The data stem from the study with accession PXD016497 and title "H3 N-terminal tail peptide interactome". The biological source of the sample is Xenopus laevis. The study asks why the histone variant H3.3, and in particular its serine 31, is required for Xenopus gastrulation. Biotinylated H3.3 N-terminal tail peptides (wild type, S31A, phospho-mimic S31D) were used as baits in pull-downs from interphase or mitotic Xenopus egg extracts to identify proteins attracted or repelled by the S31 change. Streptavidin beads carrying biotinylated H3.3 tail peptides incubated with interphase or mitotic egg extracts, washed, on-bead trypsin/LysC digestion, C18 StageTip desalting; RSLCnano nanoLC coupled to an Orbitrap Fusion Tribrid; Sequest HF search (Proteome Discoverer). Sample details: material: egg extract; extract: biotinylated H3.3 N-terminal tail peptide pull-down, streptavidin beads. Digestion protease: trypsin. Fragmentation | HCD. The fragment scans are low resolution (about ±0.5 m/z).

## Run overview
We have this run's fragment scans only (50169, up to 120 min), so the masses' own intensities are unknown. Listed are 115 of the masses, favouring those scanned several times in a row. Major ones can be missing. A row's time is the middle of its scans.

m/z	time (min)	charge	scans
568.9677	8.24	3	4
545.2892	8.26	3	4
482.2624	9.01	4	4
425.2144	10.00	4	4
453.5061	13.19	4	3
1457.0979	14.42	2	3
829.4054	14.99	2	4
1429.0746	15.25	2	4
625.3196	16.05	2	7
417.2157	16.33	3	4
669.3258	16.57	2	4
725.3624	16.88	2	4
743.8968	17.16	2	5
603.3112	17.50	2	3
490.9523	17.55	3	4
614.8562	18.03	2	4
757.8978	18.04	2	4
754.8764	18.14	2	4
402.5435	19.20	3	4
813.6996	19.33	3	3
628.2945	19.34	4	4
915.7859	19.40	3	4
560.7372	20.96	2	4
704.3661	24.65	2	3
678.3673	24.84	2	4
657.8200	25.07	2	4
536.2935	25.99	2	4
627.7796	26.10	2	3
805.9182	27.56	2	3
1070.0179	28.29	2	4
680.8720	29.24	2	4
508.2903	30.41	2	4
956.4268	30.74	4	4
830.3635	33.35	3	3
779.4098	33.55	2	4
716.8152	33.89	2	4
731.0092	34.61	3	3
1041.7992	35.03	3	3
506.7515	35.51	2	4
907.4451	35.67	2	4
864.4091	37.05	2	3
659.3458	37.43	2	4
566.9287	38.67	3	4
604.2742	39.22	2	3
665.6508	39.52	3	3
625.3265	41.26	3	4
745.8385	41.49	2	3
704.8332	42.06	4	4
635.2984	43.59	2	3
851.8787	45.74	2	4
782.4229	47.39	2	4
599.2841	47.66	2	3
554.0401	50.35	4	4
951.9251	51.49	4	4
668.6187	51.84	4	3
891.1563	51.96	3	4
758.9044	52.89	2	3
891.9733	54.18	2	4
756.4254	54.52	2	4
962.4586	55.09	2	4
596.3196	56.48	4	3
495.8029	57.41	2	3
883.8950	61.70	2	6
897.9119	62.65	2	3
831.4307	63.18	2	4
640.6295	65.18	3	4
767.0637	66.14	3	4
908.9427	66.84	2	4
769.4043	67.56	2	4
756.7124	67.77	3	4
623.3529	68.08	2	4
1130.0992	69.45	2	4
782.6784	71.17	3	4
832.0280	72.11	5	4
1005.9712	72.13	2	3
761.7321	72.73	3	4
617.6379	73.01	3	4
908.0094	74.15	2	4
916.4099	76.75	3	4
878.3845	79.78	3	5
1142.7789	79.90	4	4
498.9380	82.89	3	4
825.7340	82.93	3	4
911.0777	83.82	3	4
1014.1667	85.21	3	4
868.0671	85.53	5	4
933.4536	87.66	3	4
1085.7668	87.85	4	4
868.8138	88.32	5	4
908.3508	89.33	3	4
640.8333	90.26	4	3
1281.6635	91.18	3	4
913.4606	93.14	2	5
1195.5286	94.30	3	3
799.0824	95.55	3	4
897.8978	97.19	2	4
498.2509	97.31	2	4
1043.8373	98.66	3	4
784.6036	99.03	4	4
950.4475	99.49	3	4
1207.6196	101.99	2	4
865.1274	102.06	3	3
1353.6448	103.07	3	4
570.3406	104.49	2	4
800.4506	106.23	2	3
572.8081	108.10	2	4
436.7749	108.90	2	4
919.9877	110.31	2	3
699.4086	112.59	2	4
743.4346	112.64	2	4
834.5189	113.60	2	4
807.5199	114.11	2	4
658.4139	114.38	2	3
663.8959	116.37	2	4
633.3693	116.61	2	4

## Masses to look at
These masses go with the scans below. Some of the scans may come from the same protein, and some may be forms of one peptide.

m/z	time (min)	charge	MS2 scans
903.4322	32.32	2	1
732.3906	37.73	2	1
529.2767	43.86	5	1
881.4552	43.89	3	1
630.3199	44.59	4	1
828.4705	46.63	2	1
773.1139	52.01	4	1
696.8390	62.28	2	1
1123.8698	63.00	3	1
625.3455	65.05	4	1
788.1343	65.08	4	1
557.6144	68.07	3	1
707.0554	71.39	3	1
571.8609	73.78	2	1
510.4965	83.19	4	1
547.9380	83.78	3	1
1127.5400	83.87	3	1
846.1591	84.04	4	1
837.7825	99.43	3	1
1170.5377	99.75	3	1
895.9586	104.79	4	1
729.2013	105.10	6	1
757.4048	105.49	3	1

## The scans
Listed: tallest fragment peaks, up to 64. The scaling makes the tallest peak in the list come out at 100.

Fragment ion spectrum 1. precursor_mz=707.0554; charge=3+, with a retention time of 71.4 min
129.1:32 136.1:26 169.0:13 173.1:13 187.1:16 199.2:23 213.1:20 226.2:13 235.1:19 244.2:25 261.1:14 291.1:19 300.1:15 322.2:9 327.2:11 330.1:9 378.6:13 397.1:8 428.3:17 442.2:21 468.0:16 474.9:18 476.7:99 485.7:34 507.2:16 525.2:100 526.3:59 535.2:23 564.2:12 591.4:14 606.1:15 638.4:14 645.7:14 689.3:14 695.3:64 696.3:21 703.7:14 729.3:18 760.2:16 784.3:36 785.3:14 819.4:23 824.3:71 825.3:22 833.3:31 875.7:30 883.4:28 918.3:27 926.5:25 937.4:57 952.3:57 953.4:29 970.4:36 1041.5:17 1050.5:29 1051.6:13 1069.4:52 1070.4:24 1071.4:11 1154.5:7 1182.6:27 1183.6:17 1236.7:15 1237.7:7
Peptide candidates:
* NSDRTPLVSVLLEGLPHSGK [99%]
Source protein: Vesicle-fusing ATPase (nsf.L, A0A8J1LQF9)
Peak identities: y1-H2O (129.1), y3 (291.1), b8++ (442.2), b9++ (485.7), y5 (525.2), b10++ (535.2), y6 (638.4), y7 (695.3), y7 iso1 (696.3), b7 (784.3), b7 iso1 (785.3), y8 (824.3), y8 iso1 (825.3), b8 (883.4), y9 (937.4), b9-H2O (952.3), b9 (970.4), y10 (1050.5), y10 iso1 (1051.6), b10 (1069.4), b10 iso1 (1070.4), a11 (1154.5), b11 (1182.6), b11 iso1 (1183.6), y12 (1236.7), y12 iso1 (1237.7)

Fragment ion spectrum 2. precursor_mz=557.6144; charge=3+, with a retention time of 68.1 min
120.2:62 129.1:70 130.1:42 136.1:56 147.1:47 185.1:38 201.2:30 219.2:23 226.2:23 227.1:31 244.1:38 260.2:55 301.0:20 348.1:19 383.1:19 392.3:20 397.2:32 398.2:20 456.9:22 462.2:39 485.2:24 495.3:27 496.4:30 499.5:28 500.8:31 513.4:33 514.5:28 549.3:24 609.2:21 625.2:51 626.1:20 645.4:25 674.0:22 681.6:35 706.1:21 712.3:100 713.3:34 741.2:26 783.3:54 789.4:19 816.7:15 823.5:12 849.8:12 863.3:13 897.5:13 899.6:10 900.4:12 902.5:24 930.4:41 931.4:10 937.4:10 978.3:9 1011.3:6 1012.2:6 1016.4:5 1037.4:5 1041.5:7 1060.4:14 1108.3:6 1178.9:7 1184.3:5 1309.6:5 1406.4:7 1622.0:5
Peptide candidates:
* LNEGVVEFASYSDLK [98%]
Source protein: a variant or close relative of RRM domain-containing protein (XELAEV_18039959mg, A0A974H8E8)
Peak identities: Imm-F (120.2), y1-H2O (129.1), Imm-Y (136.1), y1 (147.1), y2 (260.2), y7-H2O++ (383.1), y7++ (392.3), b4-NH3 (397.2), y8-H2O++ (456.9), y4 (462.2), a5 (485.2), b5-H2O (495.3), b5-NH3 (496.4), b5 (513.4), y5 (625.2), y5 iso1 (626.1), b13++ (706.1), y6 (712.3), y6 iso1 (713.3), b7 (741.2), y7 (783.3), y8 (930.4), y8 iso1 (931.4), y9-H2O (1041.5)

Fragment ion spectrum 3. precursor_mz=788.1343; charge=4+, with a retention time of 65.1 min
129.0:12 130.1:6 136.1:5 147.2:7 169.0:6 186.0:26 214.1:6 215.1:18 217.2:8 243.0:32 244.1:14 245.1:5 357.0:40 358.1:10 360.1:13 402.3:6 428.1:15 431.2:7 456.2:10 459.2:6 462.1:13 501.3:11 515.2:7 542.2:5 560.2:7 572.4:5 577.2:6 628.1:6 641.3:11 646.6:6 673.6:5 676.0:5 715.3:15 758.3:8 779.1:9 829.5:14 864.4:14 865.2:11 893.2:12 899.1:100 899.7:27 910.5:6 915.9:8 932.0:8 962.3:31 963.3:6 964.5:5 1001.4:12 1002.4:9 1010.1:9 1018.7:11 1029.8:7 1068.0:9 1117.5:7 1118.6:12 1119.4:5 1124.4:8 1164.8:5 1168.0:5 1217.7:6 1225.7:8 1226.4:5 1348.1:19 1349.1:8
Peptide candidates:
* IENVPFDVTVLHQSPAMAAQHGMVDNGSGK [99%]
Source protein: Gelsolin (gsn.L, A0A8J1LI29)
Peak identities: y1-H2O (129.0), y1 (147.2), y2-H2O (186.0), a2 (215.1), b2 (243.0), b3 (357.0), b3 iso1 (358.1), a4 (428.1), b4 (456.2), y5 (462.1), y10++ (501.3), y6-NH3 (560.2), y6 (577.2), y23+++ (779.1), y17++ (829.5), y9 (864.4), y26+++ (899.1), y27+++ (932.0), y19++ (962.3), y10 (1001.4), y10 iso1 (1002.4), y20++ (1018.7), y21++ (1068.0), y22++ (1118.6), y23++ (1168.0), y24++ (1225.7), y26++ (1348.1)

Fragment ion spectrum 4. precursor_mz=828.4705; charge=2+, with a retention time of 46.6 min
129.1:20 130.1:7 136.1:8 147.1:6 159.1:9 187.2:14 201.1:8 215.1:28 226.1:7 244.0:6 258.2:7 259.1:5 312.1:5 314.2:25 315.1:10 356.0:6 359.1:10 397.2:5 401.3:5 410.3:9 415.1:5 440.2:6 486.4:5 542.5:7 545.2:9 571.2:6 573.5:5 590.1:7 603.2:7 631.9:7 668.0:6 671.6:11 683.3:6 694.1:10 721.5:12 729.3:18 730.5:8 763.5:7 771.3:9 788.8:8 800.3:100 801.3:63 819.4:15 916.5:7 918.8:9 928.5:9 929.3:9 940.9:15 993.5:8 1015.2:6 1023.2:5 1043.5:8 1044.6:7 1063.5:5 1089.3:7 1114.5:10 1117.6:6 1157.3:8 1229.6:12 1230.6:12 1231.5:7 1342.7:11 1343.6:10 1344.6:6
Peptide candidates:
* TLVIDADKPISSQLR [99%]
Source protein: Cytoplasmic dynein 1 heavy chain 1 (XELAEV_18041192mg, A0A974H5A4)
Peak identities: a2 (187.2), b2 (215.1), b3 (314.2), b4-NH3 (410.3), y5 (590.1), y13++ (721.5), y7 (800.3), y7 iso1 (801.3), prec-H2O++ (819.4), y8 (928.5), y9 (1043.5), y9 iso1 (1044.6), y10 (1114.5), y11 (1229.6), y11 iso1 (1230.6), y12 (1342.7), y12 iso1 (1343.6)

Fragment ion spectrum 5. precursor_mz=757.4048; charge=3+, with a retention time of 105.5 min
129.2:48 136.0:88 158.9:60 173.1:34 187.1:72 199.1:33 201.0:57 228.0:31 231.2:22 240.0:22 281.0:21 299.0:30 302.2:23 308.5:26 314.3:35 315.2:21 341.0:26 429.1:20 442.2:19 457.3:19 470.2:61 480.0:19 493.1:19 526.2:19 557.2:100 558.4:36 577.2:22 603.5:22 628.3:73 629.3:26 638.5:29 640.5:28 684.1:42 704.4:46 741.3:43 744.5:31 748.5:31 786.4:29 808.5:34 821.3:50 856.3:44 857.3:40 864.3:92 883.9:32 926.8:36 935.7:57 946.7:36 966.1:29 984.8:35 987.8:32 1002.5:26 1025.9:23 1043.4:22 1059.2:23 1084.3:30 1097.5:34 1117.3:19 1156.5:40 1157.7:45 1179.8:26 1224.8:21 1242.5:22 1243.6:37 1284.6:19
Peptide candidates:
* SLIVGGEASTLSIWDLASPTPR [90%]
Source protein: Transducin-like enhancer protein 1 (esg1, O42469)
Peak identities: Imm-W (158.9), a2 (173.1), y3++ (187.1), b2 (201.0), b3 (314.3), y8++ (429.1), a5 (442.2), y4 or b5 (470.2), y5 (557.2), y6 (628.3), y6 iso1 (629.3), y7 (741.3), a9 (786.4), y8 (856.3), y11 (1242.5)

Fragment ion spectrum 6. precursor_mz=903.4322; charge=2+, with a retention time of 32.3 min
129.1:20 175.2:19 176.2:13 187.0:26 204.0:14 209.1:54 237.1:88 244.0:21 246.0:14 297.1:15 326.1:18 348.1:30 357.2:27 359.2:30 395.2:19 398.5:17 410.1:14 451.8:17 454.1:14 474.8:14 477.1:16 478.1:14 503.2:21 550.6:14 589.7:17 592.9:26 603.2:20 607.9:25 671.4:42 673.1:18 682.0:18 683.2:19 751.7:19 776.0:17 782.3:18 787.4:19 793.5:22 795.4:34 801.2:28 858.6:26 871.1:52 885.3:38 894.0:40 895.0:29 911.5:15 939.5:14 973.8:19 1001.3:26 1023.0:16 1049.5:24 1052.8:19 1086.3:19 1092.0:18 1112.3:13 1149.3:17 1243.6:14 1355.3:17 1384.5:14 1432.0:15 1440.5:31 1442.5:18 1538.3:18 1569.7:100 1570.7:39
Peptide candidates:
* HVEGGGGYYGGAGADVLAR [90%]
Source protein: BAG domain-containing protein (XELAEV_18018876mg, A0A974DDW3)
Peak identities: y1 (175.2), a2 (209.1), b2 (237.1), y2 (246.0), b3-H2O (348.1), y3 (359.2), a4 (395.2), prec-H2O++ (894.0), y11 (1049.5), y17 (1569.7), y17 iso1 (1570.7)

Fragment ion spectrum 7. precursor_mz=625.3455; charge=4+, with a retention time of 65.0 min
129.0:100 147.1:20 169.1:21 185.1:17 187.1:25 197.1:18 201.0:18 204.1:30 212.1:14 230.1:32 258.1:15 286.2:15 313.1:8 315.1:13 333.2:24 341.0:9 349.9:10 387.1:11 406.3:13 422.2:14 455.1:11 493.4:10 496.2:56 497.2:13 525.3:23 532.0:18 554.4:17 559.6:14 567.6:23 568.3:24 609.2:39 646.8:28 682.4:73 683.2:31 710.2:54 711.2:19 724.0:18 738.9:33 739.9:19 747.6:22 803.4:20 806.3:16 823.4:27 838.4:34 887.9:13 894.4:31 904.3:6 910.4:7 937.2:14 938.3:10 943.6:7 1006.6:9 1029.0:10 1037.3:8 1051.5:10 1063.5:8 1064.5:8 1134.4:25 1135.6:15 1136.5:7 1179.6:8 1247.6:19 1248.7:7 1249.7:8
Peptide candidates:
* TKPVAGNLRPEEALQALTIYEGK [99%]
Source protein: Cytoplasmic dynein 1 heavy chain 1 (XELAEV_18041192mg, A0A974H5A4)
Peak identities: y1-H2O (129.0), y1 (147.1), y2-NH3 (187.1), y2 (204.1), b2-H2O (212.1), b2 (230.1), y3-H2O (315.1), y3 (333.2), y4 (496.2), b6 (554.4), y10++ (568.3), y5 (609.2), b12++ (646.8), b13++ (682.4), y6 (710.2), y6 iso1 (711.2), b14++ (738.9), b15++ (803.4), y7 (823.4), b16++ (838.4), y8 (894.4), a10 (1006.6), y19++ (1037.3)

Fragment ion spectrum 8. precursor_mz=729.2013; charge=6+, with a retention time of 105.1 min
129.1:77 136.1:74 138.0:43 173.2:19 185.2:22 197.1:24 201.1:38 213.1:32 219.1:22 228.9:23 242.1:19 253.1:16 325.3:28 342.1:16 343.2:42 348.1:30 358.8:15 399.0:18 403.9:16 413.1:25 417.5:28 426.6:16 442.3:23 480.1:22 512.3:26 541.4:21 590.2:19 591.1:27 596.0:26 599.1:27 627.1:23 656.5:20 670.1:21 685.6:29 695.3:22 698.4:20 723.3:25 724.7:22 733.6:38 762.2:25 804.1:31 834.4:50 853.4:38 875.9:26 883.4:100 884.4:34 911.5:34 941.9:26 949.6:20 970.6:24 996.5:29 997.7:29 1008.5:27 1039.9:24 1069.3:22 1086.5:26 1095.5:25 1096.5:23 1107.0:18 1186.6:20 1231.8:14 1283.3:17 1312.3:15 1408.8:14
Peptide candidates:
* AM[Oxidation]EVDERPTEQYSDIGGLDKQIQELVEAIVLPMNHKEK with an M+1 precursor [90%]
Source protein: 26S proteasome regulatory subunit 6A-A (psmc3-a, O42587) (or a close relative)
Peak identities: y1-H2O (129.1), Imm-Y (136.1), b2-H2O (201.1), b2 (219.1), b3 (348.1), y7++ (442.3), y4 (541.4), b12++ (733.6), b14++ (834.4), y7 (883.4), y7 iso1 (884.4), y8 (996.5), y9 (1095.5), y12 (1408.8)

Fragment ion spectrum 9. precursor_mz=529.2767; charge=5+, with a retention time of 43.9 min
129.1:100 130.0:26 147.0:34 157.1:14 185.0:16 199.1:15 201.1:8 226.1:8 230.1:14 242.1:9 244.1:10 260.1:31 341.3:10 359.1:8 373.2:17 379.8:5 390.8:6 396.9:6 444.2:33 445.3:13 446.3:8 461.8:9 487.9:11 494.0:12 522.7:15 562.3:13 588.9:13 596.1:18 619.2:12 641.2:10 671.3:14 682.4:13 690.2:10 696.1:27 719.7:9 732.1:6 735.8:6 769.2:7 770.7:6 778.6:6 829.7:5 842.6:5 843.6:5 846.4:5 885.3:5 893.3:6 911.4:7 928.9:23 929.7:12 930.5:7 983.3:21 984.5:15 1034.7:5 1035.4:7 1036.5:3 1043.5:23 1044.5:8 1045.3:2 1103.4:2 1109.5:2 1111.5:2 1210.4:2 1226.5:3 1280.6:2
Peptide candidates:
* TKEEENEDKPIRSLDEGDIALLK [99%]
Source protein: a variant or close relative of 26S proteasome regulatory subunit 7 (psmc2, P46472)
Peak identities: y1-H2O (129.1), y1 (147.0), b2 (230.1), y2-H2O (242.1), y2 (260.1), b3 (359.1), y3 (373.2), y4 (444.2), y4 iso1 (445.3), b18+++ (696.1), b12++ (735.8), b15++ (893.3), b18++ (1043.5), b9 (1103.4)

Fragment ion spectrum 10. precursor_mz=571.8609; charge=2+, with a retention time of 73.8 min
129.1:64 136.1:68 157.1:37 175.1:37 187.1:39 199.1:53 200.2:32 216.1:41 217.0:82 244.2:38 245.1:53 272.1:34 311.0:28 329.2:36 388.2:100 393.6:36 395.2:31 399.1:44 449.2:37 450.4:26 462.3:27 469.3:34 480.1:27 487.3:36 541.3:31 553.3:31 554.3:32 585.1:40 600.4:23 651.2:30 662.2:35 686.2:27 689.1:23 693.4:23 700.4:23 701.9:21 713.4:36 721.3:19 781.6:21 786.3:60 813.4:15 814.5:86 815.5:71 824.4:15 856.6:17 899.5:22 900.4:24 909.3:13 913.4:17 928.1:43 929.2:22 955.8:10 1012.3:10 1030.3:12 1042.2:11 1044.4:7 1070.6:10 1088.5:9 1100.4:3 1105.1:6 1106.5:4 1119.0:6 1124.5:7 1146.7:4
Peptide candidates:
* NTITLLVAGLK [99%]
Source protein: Cytoplasmic dynein 1 heavy chain 1 (XELAEV_18041192mg, A0A974H5A4)
Peak identities: y1-H2O (129.1), b2 (216.1), y5++ (244.2), b3-H2O (311.0), b3 (329.2), y4 (388.2), y5 (487.3), y6 (600.4), y7 (713.4), y8 (814.5)

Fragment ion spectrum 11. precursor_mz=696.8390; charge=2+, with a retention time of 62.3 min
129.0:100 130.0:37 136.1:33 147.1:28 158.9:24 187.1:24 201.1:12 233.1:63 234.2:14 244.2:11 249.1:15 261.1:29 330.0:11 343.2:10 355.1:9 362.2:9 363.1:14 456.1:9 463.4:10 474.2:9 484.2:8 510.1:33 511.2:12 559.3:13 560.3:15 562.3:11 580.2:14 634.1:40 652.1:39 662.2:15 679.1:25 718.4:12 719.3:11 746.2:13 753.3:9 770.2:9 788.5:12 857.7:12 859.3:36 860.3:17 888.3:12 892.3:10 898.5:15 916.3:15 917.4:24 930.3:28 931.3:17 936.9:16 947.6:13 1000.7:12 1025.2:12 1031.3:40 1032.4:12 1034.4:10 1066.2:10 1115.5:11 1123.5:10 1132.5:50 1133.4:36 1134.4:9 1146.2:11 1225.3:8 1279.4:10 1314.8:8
Peptide candidates:
* IFTTASFDSEFK [99%]
Source protein: a variant or close relative of Cytoplasmic dynein 1 heavy chain 1 (XELAEV_18041192mg, A0A974H5A4)
Peak identities: y1-H2O (129.0), y1 (147.1), a2 (233.1), b2 (261.1), b3 (362.2), b4 (463.4), y4 (510.1), y4 iso1 (511.2), y7 (859.3), y7 iso1 (860.3), y8 (930.3), y8 iso1 (931.3), y9 (1031.3), y9 iso1 (1032.4), y10-NH3 (1115.5), y10 (1132.5), y10 iso1 (1133.4), y11 (1279.4)

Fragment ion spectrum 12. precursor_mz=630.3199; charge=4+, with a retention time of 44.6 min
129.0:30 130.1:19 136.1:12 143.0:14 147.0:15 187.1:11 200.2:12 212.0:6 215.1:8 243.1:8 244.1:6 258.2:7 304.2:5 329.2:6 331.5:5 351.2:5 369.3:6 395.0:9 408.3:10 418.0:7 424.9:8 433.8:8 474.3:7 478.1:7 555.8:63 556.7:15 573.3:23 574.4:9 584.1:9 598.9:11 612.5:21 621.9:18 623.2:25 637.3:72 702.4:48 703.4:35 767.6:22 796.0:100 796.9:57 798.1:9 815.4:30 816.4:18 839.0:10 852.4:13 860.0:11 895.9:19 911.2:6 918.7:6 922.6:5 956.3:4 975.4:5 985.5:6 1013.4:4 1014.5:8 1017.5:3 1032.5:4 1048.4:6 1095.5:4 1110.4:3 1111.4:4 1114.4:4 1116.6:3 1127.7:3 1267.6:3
Peptide candidates:
* RGATELTHEDYMEGILEVQAKK [99%]
Source protein: 26S proteasome regulatory subunit 6A-A (psmc3-a, O42587) (or a close relative)
Peak identities: a1 or y1-H2O (129.0), Imm-Y (136.1), b3++ (143.0), y1 (147.0), y3-NH3 (329.2), b4-NH3 (369.3), y7++ (408.3), b8++ (433.8), y4 (474.3), b10++ (555.8), y5 (573.3), y5 iso1 (574.4), y11++ (623.2), b11++ (637.3), y6 (702.4), b13++ (767.6), b14++ (796.0), y7 (815.4), y7 iso1 (816.4), b15++ (852.4), y15++ (895.9), y9 (985.5), b10 (1110.4)

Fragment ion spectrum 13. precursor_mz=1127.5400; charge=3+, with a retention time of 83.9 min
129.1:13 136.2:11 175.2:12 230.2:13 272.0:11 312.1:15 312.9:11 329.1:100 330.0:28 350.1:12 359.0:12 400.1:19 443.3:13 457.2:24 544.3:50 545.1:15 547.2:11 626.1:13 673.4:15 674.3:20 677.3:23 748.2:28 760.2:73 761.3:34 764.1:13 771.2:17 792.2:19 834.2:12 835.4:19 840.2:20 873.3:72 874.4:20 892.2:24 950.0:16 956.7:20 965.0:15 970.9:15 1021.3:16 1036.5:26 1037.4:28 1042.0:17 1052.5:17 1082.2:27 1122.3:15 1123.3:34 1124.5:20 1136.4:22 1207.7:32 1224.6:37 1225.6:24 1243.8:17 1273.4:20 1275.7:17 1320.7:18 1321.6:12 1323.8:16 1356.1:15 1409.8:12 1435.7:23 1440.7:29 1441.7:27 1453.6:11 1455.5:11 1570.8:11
Peptide candidates:
* VLHTLLASGEDALDFTQESETSYISESGAPGR [99%]
Source protein: Nuclear pore complex protein Nup93 (nup93, Q7ZX96)
Peak identities: Imm-Y (136.2), y1 (175.2), y3-NH3 (312.1), y3 (329.1), b3 (350.1), y4 (400.1), y5 (457.2), y6 (544.3), y6 iso1 (545.1), y7 (673.4), b6 (677.3), b7 (748.2), y8 (760.2), y8 iso1 (761.3), b15++ (792.2), b8 (835.4), y9 (873.3), y9 iso1 (874.4), b18++ (970.9), b10 (1021.3), y10 (1036.5), y11 or y21++ (1123.3), b11 (1136.4), b12 (1207.7), y12 (1224.6), y12 iso1 (1225.6), y24++ (1273.4), b13 (1320.7), b13 iso1 (1321.6), b14 (1435.7), y14 (1440.7), y14 iso1 (1441.7), b27-H2O++ (1453.6)

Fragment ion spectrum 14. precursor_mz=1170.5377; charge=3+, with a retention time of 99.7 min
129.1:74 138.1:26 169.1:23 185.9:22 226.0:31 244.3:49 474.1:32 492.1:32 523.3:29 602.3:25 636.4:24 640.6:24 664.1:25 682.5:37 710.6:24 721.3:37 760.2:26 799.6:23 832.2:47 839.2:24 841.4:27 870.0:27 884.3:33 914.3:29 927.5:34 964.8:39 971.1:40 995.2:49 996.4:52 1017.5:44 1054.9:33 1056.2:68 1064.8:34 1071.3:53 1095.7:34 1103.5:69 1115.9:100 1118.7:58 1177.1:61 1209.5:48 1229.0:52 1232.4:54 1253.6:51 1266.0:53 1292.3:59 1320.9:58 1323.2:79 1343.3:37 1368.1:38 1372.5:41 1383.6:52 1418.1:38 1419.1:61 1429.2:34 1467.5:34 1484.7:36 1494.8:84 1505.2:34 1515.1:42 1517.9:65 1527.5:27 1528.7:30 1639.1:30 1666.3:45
Peptide candidates:
* GAMSVSLVADQNPFTQAALNSDDCFVLDHGSDGK [60%]
* none of these [40%]
Source protein: Gelsolin (gsn.L, A0A8J1LI29), if the peptide is right
Peak identities: b2 or y1-H2O (129.1), y2-H2O (185.9), b15++ (760.2), b10-NH3 (914.3), y9 (927.5), y19++ (996.4), b24-H2O++ (1209.5), b25++ or y12 (1292.3), y26++ (1383.6)

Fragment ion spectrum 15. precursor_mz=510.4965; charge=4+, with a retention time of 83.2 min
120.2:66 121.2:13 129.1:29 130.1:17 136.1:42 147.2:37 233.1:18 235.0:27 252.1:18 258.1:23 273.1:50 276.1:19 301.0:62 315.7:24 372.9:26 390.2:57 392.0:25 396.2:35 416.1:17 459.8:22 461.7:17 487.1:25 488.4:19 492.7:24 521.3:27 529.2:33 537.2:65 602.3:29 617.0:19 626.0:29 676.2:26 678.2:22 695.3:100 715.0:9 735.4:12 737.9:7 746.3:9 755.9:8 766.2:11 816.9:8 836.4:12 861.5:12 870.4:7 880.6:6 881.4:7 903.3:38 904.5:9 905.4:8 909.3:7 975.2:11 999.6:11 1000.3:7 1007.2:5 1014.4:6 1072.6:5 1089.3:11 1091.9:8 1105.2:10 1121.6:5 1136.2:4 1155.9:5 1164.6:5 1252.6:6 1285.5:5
Peptide candidates:
* HYLDFINHYADLFNEK [99%]
Source protein: Cytoplasmic dynein 1 heavy chain 1 (XELAEV_18041192mg, A0A974H5A4)
Peak identities: Imm-F (120.2), y1-H2O (129.1), Imm-Y (136.1), y1 (147.2), y2-H2O (258.1), a2 (273.1), y2 (276.1), b2 (301.0), y3 (390.2), b3-H2O (396.2), b4 (529.2), y4 (537.2), b9++ (602.3), y10-H2O++ (617.0), y10++ (626.0), b5 (676.2), b11++ (695.3), y12++ (755.9), y7 (836.4), y14++ (870.4), b7 (903.3), b7 iso1 (904.5), y8 (999.6)

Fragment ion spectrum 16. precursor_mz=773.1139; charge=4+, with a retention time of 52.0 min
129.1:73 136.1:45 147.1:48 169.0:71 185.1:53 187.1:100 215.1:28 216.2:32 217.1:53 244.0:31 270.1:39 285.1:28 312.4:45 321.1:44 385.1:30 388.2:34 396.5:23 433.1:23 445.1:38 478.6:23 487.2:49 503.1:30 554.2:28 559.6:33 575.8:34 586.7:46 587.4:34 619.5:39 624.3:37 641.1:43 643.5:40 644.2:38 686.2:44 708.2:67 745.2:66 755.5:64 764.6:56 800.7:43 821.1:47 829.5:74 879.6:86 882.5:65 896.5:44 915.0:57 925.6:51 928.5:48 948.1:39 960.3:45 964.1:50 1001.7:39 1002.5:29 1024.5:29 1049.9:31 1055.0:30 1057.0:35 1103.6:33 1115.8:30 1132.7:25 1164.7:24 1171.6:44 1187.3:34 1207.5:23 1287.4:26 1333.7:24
Peptide candidates:
* CPTDELSISNCAVVNEKDFQSGQHVNVR [50%]
* CPTDELSLSNCAVVNEKDFQSGQHVNVR [50%]
These differ only by I and L, which have the same mass.
Source protein: Vesicle-fusing ATPase (nsf.L, A0A8J1LQF9)
Peak identities under the best match: b3-NH3 (285.1), y3 (388.2), y4 (487.2), y16+++ (619.5), y5 (624.3), y14++ (829.5), y8 (896.5), y16++ (928.5), b18++ (960.3), y17++ or y26+++ (964.1), y9 (1024.5), y20++ (1115.8), y10 (1171.6), y22-NH3++ or y22-H2O++ (1207.5), b13 (1333.7)

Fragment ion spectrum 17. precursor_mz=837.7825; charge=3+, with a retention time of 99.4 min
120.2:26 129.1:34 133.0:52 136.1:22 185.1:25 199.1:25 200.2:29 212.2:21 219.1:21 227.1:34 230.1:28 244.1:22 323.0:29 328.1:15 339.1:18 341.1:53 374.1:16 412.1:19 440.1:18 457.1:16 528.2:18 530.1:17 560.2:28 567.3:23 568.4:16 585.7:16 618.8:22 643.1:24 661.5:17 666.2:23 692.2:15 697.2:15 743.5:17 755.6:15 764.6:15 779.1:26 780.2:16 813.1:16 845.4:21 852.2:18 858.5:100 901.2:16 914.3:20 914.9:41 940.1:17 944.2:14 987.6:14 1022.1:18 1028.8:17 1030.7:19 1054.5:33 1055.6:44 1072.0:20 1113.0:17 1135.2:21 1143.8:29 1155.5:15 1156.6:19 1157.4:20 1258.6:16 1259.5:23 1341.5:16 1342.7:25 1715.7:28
Peptide candidates:
* QTQVQVLPEFGETPLFKQFFK [90%]
Source protein: Gelsolin (gsn.L, A0A8J1LI29)
Peak identities: Imm-F (120.2), y1-H2O (129.1), b2-H2O (212.2), b2 (230.1), b3-NH3 (341.1), b4 (457.1), b5-H2O (567.3), y10++ (643.1), y5 (697.2), y15++ (914.9), y8 (1054.5), y9 (1155.5), y11 (1341.5)

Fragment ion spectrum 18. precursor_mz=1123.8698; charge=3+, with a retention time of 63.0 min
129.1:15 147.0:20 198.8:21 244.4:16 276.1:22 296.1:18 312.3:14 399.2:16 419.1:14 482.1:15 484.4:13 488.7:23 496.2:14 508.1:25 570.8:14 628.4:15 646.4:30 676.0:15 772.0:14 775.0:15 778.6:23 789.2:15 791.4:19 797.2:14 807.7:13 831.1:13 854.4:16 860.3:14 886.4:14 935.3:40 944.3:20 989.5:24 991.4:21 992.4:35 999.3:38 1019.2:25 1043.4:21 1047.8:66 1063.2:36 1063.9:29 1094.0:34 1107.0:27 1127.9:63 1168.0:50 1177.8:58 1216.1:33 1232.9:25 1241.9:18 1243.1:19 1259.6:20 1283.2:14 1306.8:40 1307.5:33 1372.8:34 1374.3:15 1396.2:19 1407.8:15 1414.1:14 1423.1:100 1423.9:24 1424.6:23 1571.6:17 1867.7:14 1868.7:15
Peptide candidates:
* IDPTVTMMQVEEKPDVTYSDVGGCKEQIEK [90%]
Source protein: 26S proteasome regulatory subunit 7 (psmc2, P46472)
Peak identities: y1-H2O (129.1), y1 (147.0), y2 (276.1), a4 (399.2), y9++ (496.2), y5-H2O (628.4), y5 (646.4), y7-NH3 (860.3), y16++ (886.4), a9 or y18-H2O++ (989.5), y9 (991.4), y28+++ (1047.8), y19++ (1063.2), y20++ (1127.9), y21-H2O++ (1168.0), y23++ (1306.8), y25++ (1423.1), y28++ (1571.6), y17 (1867.7), y17 iso1 (1868.7)

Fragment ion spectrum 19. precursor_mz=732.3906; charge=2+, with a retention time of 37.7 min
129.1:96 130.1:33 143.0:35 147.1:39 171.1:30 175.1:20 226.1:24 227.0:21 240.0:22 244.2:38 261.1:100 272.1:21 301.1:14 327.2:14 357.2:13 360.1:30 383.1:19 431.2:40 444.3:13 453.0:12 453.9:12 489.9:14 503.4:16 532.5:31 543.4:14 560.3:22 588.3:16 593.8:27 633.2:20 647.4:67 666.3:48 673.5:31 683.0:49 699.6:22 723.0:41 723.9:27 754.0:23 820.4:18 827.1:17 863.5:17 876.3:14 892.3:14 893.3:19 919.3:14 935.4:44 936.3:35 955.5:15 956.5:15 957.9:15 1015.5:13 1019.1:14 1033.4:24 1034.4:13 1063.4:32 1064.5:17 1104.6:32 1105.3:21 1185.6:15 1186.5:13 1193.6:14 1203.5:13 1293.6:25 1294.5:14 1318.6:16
Peptide candidates:
* VATEKDFLEAVNK [99%]
Source protein: 26S proteasome regulatory subunit 7 (psmc2, P46472)
Peak identities: y1-H2O (129.1), a2 (143.0), y1 (147.1), b2 (171.1), a3 (244.2), y2 (261.1), b3 (272.1), y3 (360.1), b4-H2O (383.1), y4 (431.2), y9++ (532.5), y5 (560.3), y11++ (647.4), y6 (673.5), y12++ (683.0), prec-H2O++ (723.0), y7 (820.4), y8 (935.4), b9-H2O (1015.5), b9 (1033.4), b9 iso1 (1034.4), y9 (1063.4), y9 iso1 (1064.5), b10 (1104.6), b11-H2O (1185.6), b11 (1203.5), y11 (1293.6), y11 iso1 (1294.5)

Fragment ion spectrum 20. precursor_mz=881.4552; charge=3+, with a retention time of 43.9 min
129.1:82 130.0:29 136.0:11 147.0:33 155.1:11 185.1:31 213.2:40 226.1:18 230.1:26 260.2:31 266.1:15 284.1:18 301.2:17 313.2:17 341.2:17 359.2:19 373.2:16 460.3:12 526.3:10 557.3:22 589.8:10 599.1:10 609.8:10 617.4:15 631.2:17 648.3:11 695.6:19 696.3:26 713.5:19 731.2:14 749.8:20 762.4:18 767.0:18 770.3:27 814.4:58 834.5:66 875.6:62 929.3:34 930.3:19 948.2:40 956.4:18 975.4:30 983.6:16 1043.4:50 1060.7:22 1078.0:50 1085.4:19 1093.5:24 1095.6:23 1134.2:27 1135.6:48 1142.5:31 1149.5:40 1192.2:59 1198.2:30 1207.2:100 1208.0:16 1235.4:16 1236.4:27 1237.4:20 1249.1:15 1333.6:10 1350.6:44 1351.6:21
Same neutral mass as scan 9, in a different charge state and at about the same time. Shared peaks include scan 9's b2, b3, b18++, b18+++, y1, y2 and y3.
Peptide candidates:
* TKEEENEDKPIRSLDEGDIALLK [99%]
Source protein: a variant or close relative of 26S proteasome regulatory subunit 7 (psmc2, P46472)
Peak identities: y1-H2O (129.1), y1 (147.0), b2 (230.1), y2 (260.2), b3-H2O (341.2), b3 (359.2), y3 (373.2), a4 (460.3), y5 (557.3), b5 (617.4), b11-H2O++ (648.3), b18+++ (696.3), b6 (731.2), y15++ (834.5), prec-H2O+++ (875.6), y17++ or y9-NH3 (956.4), b8 (975.4), b18++ (1043.4), y19++ (1078.0), b9-H2O (1085.4), b20++ (1135.6), y20++ (1142.5), b21++ (1192.2), y21++ (1207.2), b22++ (1249.1)

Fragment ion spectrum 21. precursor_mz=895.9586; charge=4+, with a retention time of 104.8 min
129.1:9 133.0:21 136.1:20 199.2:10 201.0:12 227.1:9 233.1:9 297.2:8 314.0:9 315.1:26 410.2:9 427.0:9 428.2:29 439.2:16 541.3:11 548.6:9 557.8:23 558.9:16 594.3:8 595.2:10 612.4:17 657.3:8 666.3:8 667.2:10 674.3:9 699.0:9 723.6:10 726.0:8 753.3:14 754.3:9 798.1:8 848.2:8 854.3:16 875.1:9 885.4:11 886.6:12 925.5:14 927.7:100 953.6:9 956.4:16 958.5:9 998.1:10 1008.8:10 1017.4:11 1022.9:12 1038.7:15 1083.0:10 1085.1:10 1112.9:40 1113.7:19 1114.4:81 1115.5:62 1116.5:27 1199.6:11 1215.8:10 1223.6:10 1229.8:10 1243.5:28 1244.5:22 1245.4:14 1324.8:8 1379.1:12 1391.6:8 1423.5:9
Peptide candidates: unidentified

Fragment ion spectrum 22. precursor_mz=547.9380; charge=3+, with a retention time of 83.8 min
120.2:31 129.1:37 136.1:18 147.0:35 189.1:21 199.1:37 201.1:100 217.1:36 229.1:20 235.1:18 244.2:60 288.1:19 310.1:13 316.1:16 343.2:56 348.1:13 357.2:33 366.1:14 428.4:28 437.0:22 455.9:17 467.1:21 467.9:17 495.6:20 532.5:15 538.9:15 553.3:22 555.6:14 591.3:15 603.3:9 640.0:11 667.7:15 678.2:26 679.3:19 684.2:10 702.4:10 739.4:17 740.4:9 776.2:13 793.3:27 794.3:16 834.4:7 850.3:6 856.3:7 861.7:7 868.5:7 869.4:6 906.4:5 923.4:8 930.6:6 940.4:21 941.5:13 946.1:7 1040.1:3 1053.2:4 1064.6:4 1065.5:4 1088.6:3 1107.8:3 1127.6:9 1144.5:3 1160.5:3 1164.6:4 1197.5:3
Peptide candidates:
* DISEASVFDSYALPK [99%]
Source protein: 40S ribosomal protein S26 (rps26.S, A0A8J0UKA4)
Peak identities: Imm-F (120.2), y1-H2O (129.1), Imm-Y (136.1), y1 (147.0), a2 (201.1), b2 (229.1), y2 (244.2), a3 (288.1), b3 (316.1), y3 (357.2), y4 (428.4), y5 (591.3), b6 (603.3), y6 (678.2), b7-H2O (684.2), b7 (702.4), b14-H2O++ (739.4), y7 (793.3), y7 iso1 (794.3), y8-NH3 (923.4), y8 (940.4), y8 iso1 (941.5), y11 (1197.5)

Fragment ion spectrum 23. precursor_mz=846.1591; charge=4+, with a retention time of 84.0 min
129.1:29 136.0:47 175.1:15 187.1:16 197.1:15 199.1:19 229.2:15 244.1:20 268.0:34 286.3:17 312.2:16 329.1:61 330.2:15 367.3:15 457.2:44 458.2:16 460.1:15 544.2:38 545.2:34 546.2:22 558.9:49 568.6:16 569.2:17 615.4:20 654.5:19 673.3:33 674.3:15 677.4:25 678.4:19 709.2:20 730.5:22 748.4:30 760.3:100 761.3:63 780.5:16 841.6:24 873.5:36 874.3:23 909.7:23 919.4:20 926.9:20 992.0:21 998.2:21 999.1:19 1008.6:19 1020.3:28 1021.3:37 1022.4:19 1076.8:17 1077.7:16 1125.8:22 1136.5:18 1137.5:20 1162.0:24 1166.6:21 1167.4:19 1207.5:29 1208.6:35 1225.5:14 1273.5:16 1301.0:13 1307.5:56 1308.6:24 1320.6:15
Peptide candidates:
* VLHTLLASGEDALDFTQESETSYISESGAPGR with an M+1 precursor [90%]
Source protein: Nuclear pore complex protein Nup93 (nup93, Q7ZX96)
Peak identities: Imm-Y (136.0), y1 (175.1), y5++ (229.2), y3 (329.1), y5 (457.2), y5 iso1 (458.2), y6 (544.2), b11++ (569.2), y7 (673.3), y7 iso1 (674.3), b6 (677.4), b7 (748.4), y8 (760.3), y8 iso1 (761.3), prec-H2O++++ (841.6), y9 (873.5), y9 iso1 (874.3), b11 (1136.5), b12 or y12-NH3 (1207.5), y24++ (1273.5), b13 (1320.6)

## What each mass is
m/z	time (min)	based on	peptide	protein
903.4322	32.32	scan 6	HVEGGGGYYGGAGADVLAR	BAG domain-containing protein (A0A974DDW3)
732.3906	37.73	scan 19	VATEKDFLEAVNK	psmc2
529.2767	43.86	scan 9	TKEEENEDKPIRSLDEGDIALLK	a variant or close relative of psmc2
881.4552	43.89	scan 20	TKEEENEDKPIRSLDEGDIALLK	a variant or close relative of psmc2
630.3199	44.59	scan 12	RGATELTHEDYMEGILEVQAKK	psmc3-a (or a close relative)
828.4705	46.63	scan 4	TLVIDADKPISSQLR	Cytoplasmic dynein 1 heavy chain 1 (A0A974H5A4)
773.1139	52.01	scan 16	CPTDELSISNCAVVNEKDFQSGQHVNVR (I or L uncertain)	nsf.L
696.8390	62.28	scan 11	IFTTASFDSEFK	a variant or close relative of Cytoplasmic dynein 1 heavy chain 1 (A0A974H5A4)
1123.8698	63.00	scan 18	IDPTVTMMQVEEKPDVTYSDVGGCKEQIEK	psmc2
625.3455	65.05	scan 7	TKPVAGNLRPEEALQALTIYEGK	Cytoplasmic dynein 1 heavy chain 1 (A0A974H5A4)
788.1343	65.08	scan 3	IENVPFDVTVLHQSPAMAAQHGMVDNGSGK	gsn.L
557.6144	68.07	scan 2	LNEGVVEFASYSDLK	a variant or close relative of RRM domain-containing protein (A0A974H8E8)
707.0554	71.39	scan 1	NSDRTPLVSVLLEGLPHSGK	nsf.L
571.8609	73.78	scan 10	NTITLLVAGLK	Cytoplasmic dynein 1 heavy chain 1 (A0A974H5A4)
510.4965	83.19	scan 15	HYLDFINHYADLFNEK	Cytoplasmic dynein 1 heavy chain 1 (A0A974H5A4)
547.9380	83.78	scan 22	DISEASVFDSYALPK	rps26.S
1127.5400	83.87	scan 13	VLHTLLASGEDALDFTQESETSYISESGAPGR	nup93
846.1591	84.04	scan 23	VLHTLLASGEDALDFTQESETSYISESGAPGR with an M+1 precursor	nup93
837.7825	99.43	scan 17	QTQVQVLPEFGETPLFKQFFK	gsn.L
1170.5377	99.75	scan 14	GAMSVSLVADQNPFTQAALNSDDCFVLDHGSDGK (uncertain)	gsn.L, if the peptide is right
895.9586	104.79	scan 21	unknown	-
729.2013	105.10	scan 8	AM[Oxidation]EVDERPTEQYSDIGGLDKQIQELVEAIVLPMNHKEK with an M+1 precursor	psmc3-a (or a close relative)
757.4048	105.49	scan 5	SLIVGGEASTLSIWDLASPTPR	esg1

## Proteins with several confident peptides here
- Scans 1 and 16: 2 peptides of Vesicle-fusing ATPase (nsf.L, A0A8J1LQF9). These scans cover residues 11-38 and 530-549 of its 746 residues.
- Scans 3 and 17: 2 peptides of Gelsolin (gsn.L, A0A8J1LI29). These scans cover residues 357-377 and 400-429 of its 769 residues. Scan 14 may belong here too.
- Scans 4, 7, 10, 11 and 15: 5 peptides of Cytoplasmic dynein 1 heavy chain 1 (XELAEV_18041192mg, A0A974H5A4) or of its close relatives.
- Scans 8 and 12: 2 peptides of 26S proteasome regulatory subunit 6A-A (psmc3-a, O42587). These scans cover residues 158-195 and 394-415 of its 423 residues. Each could also come from a close relative.
- Scans 9, 18, 19 and 20: 3 peptides of 26S proteasome regulatory subunit 7 (psmc2, P46472) or of its close relatives.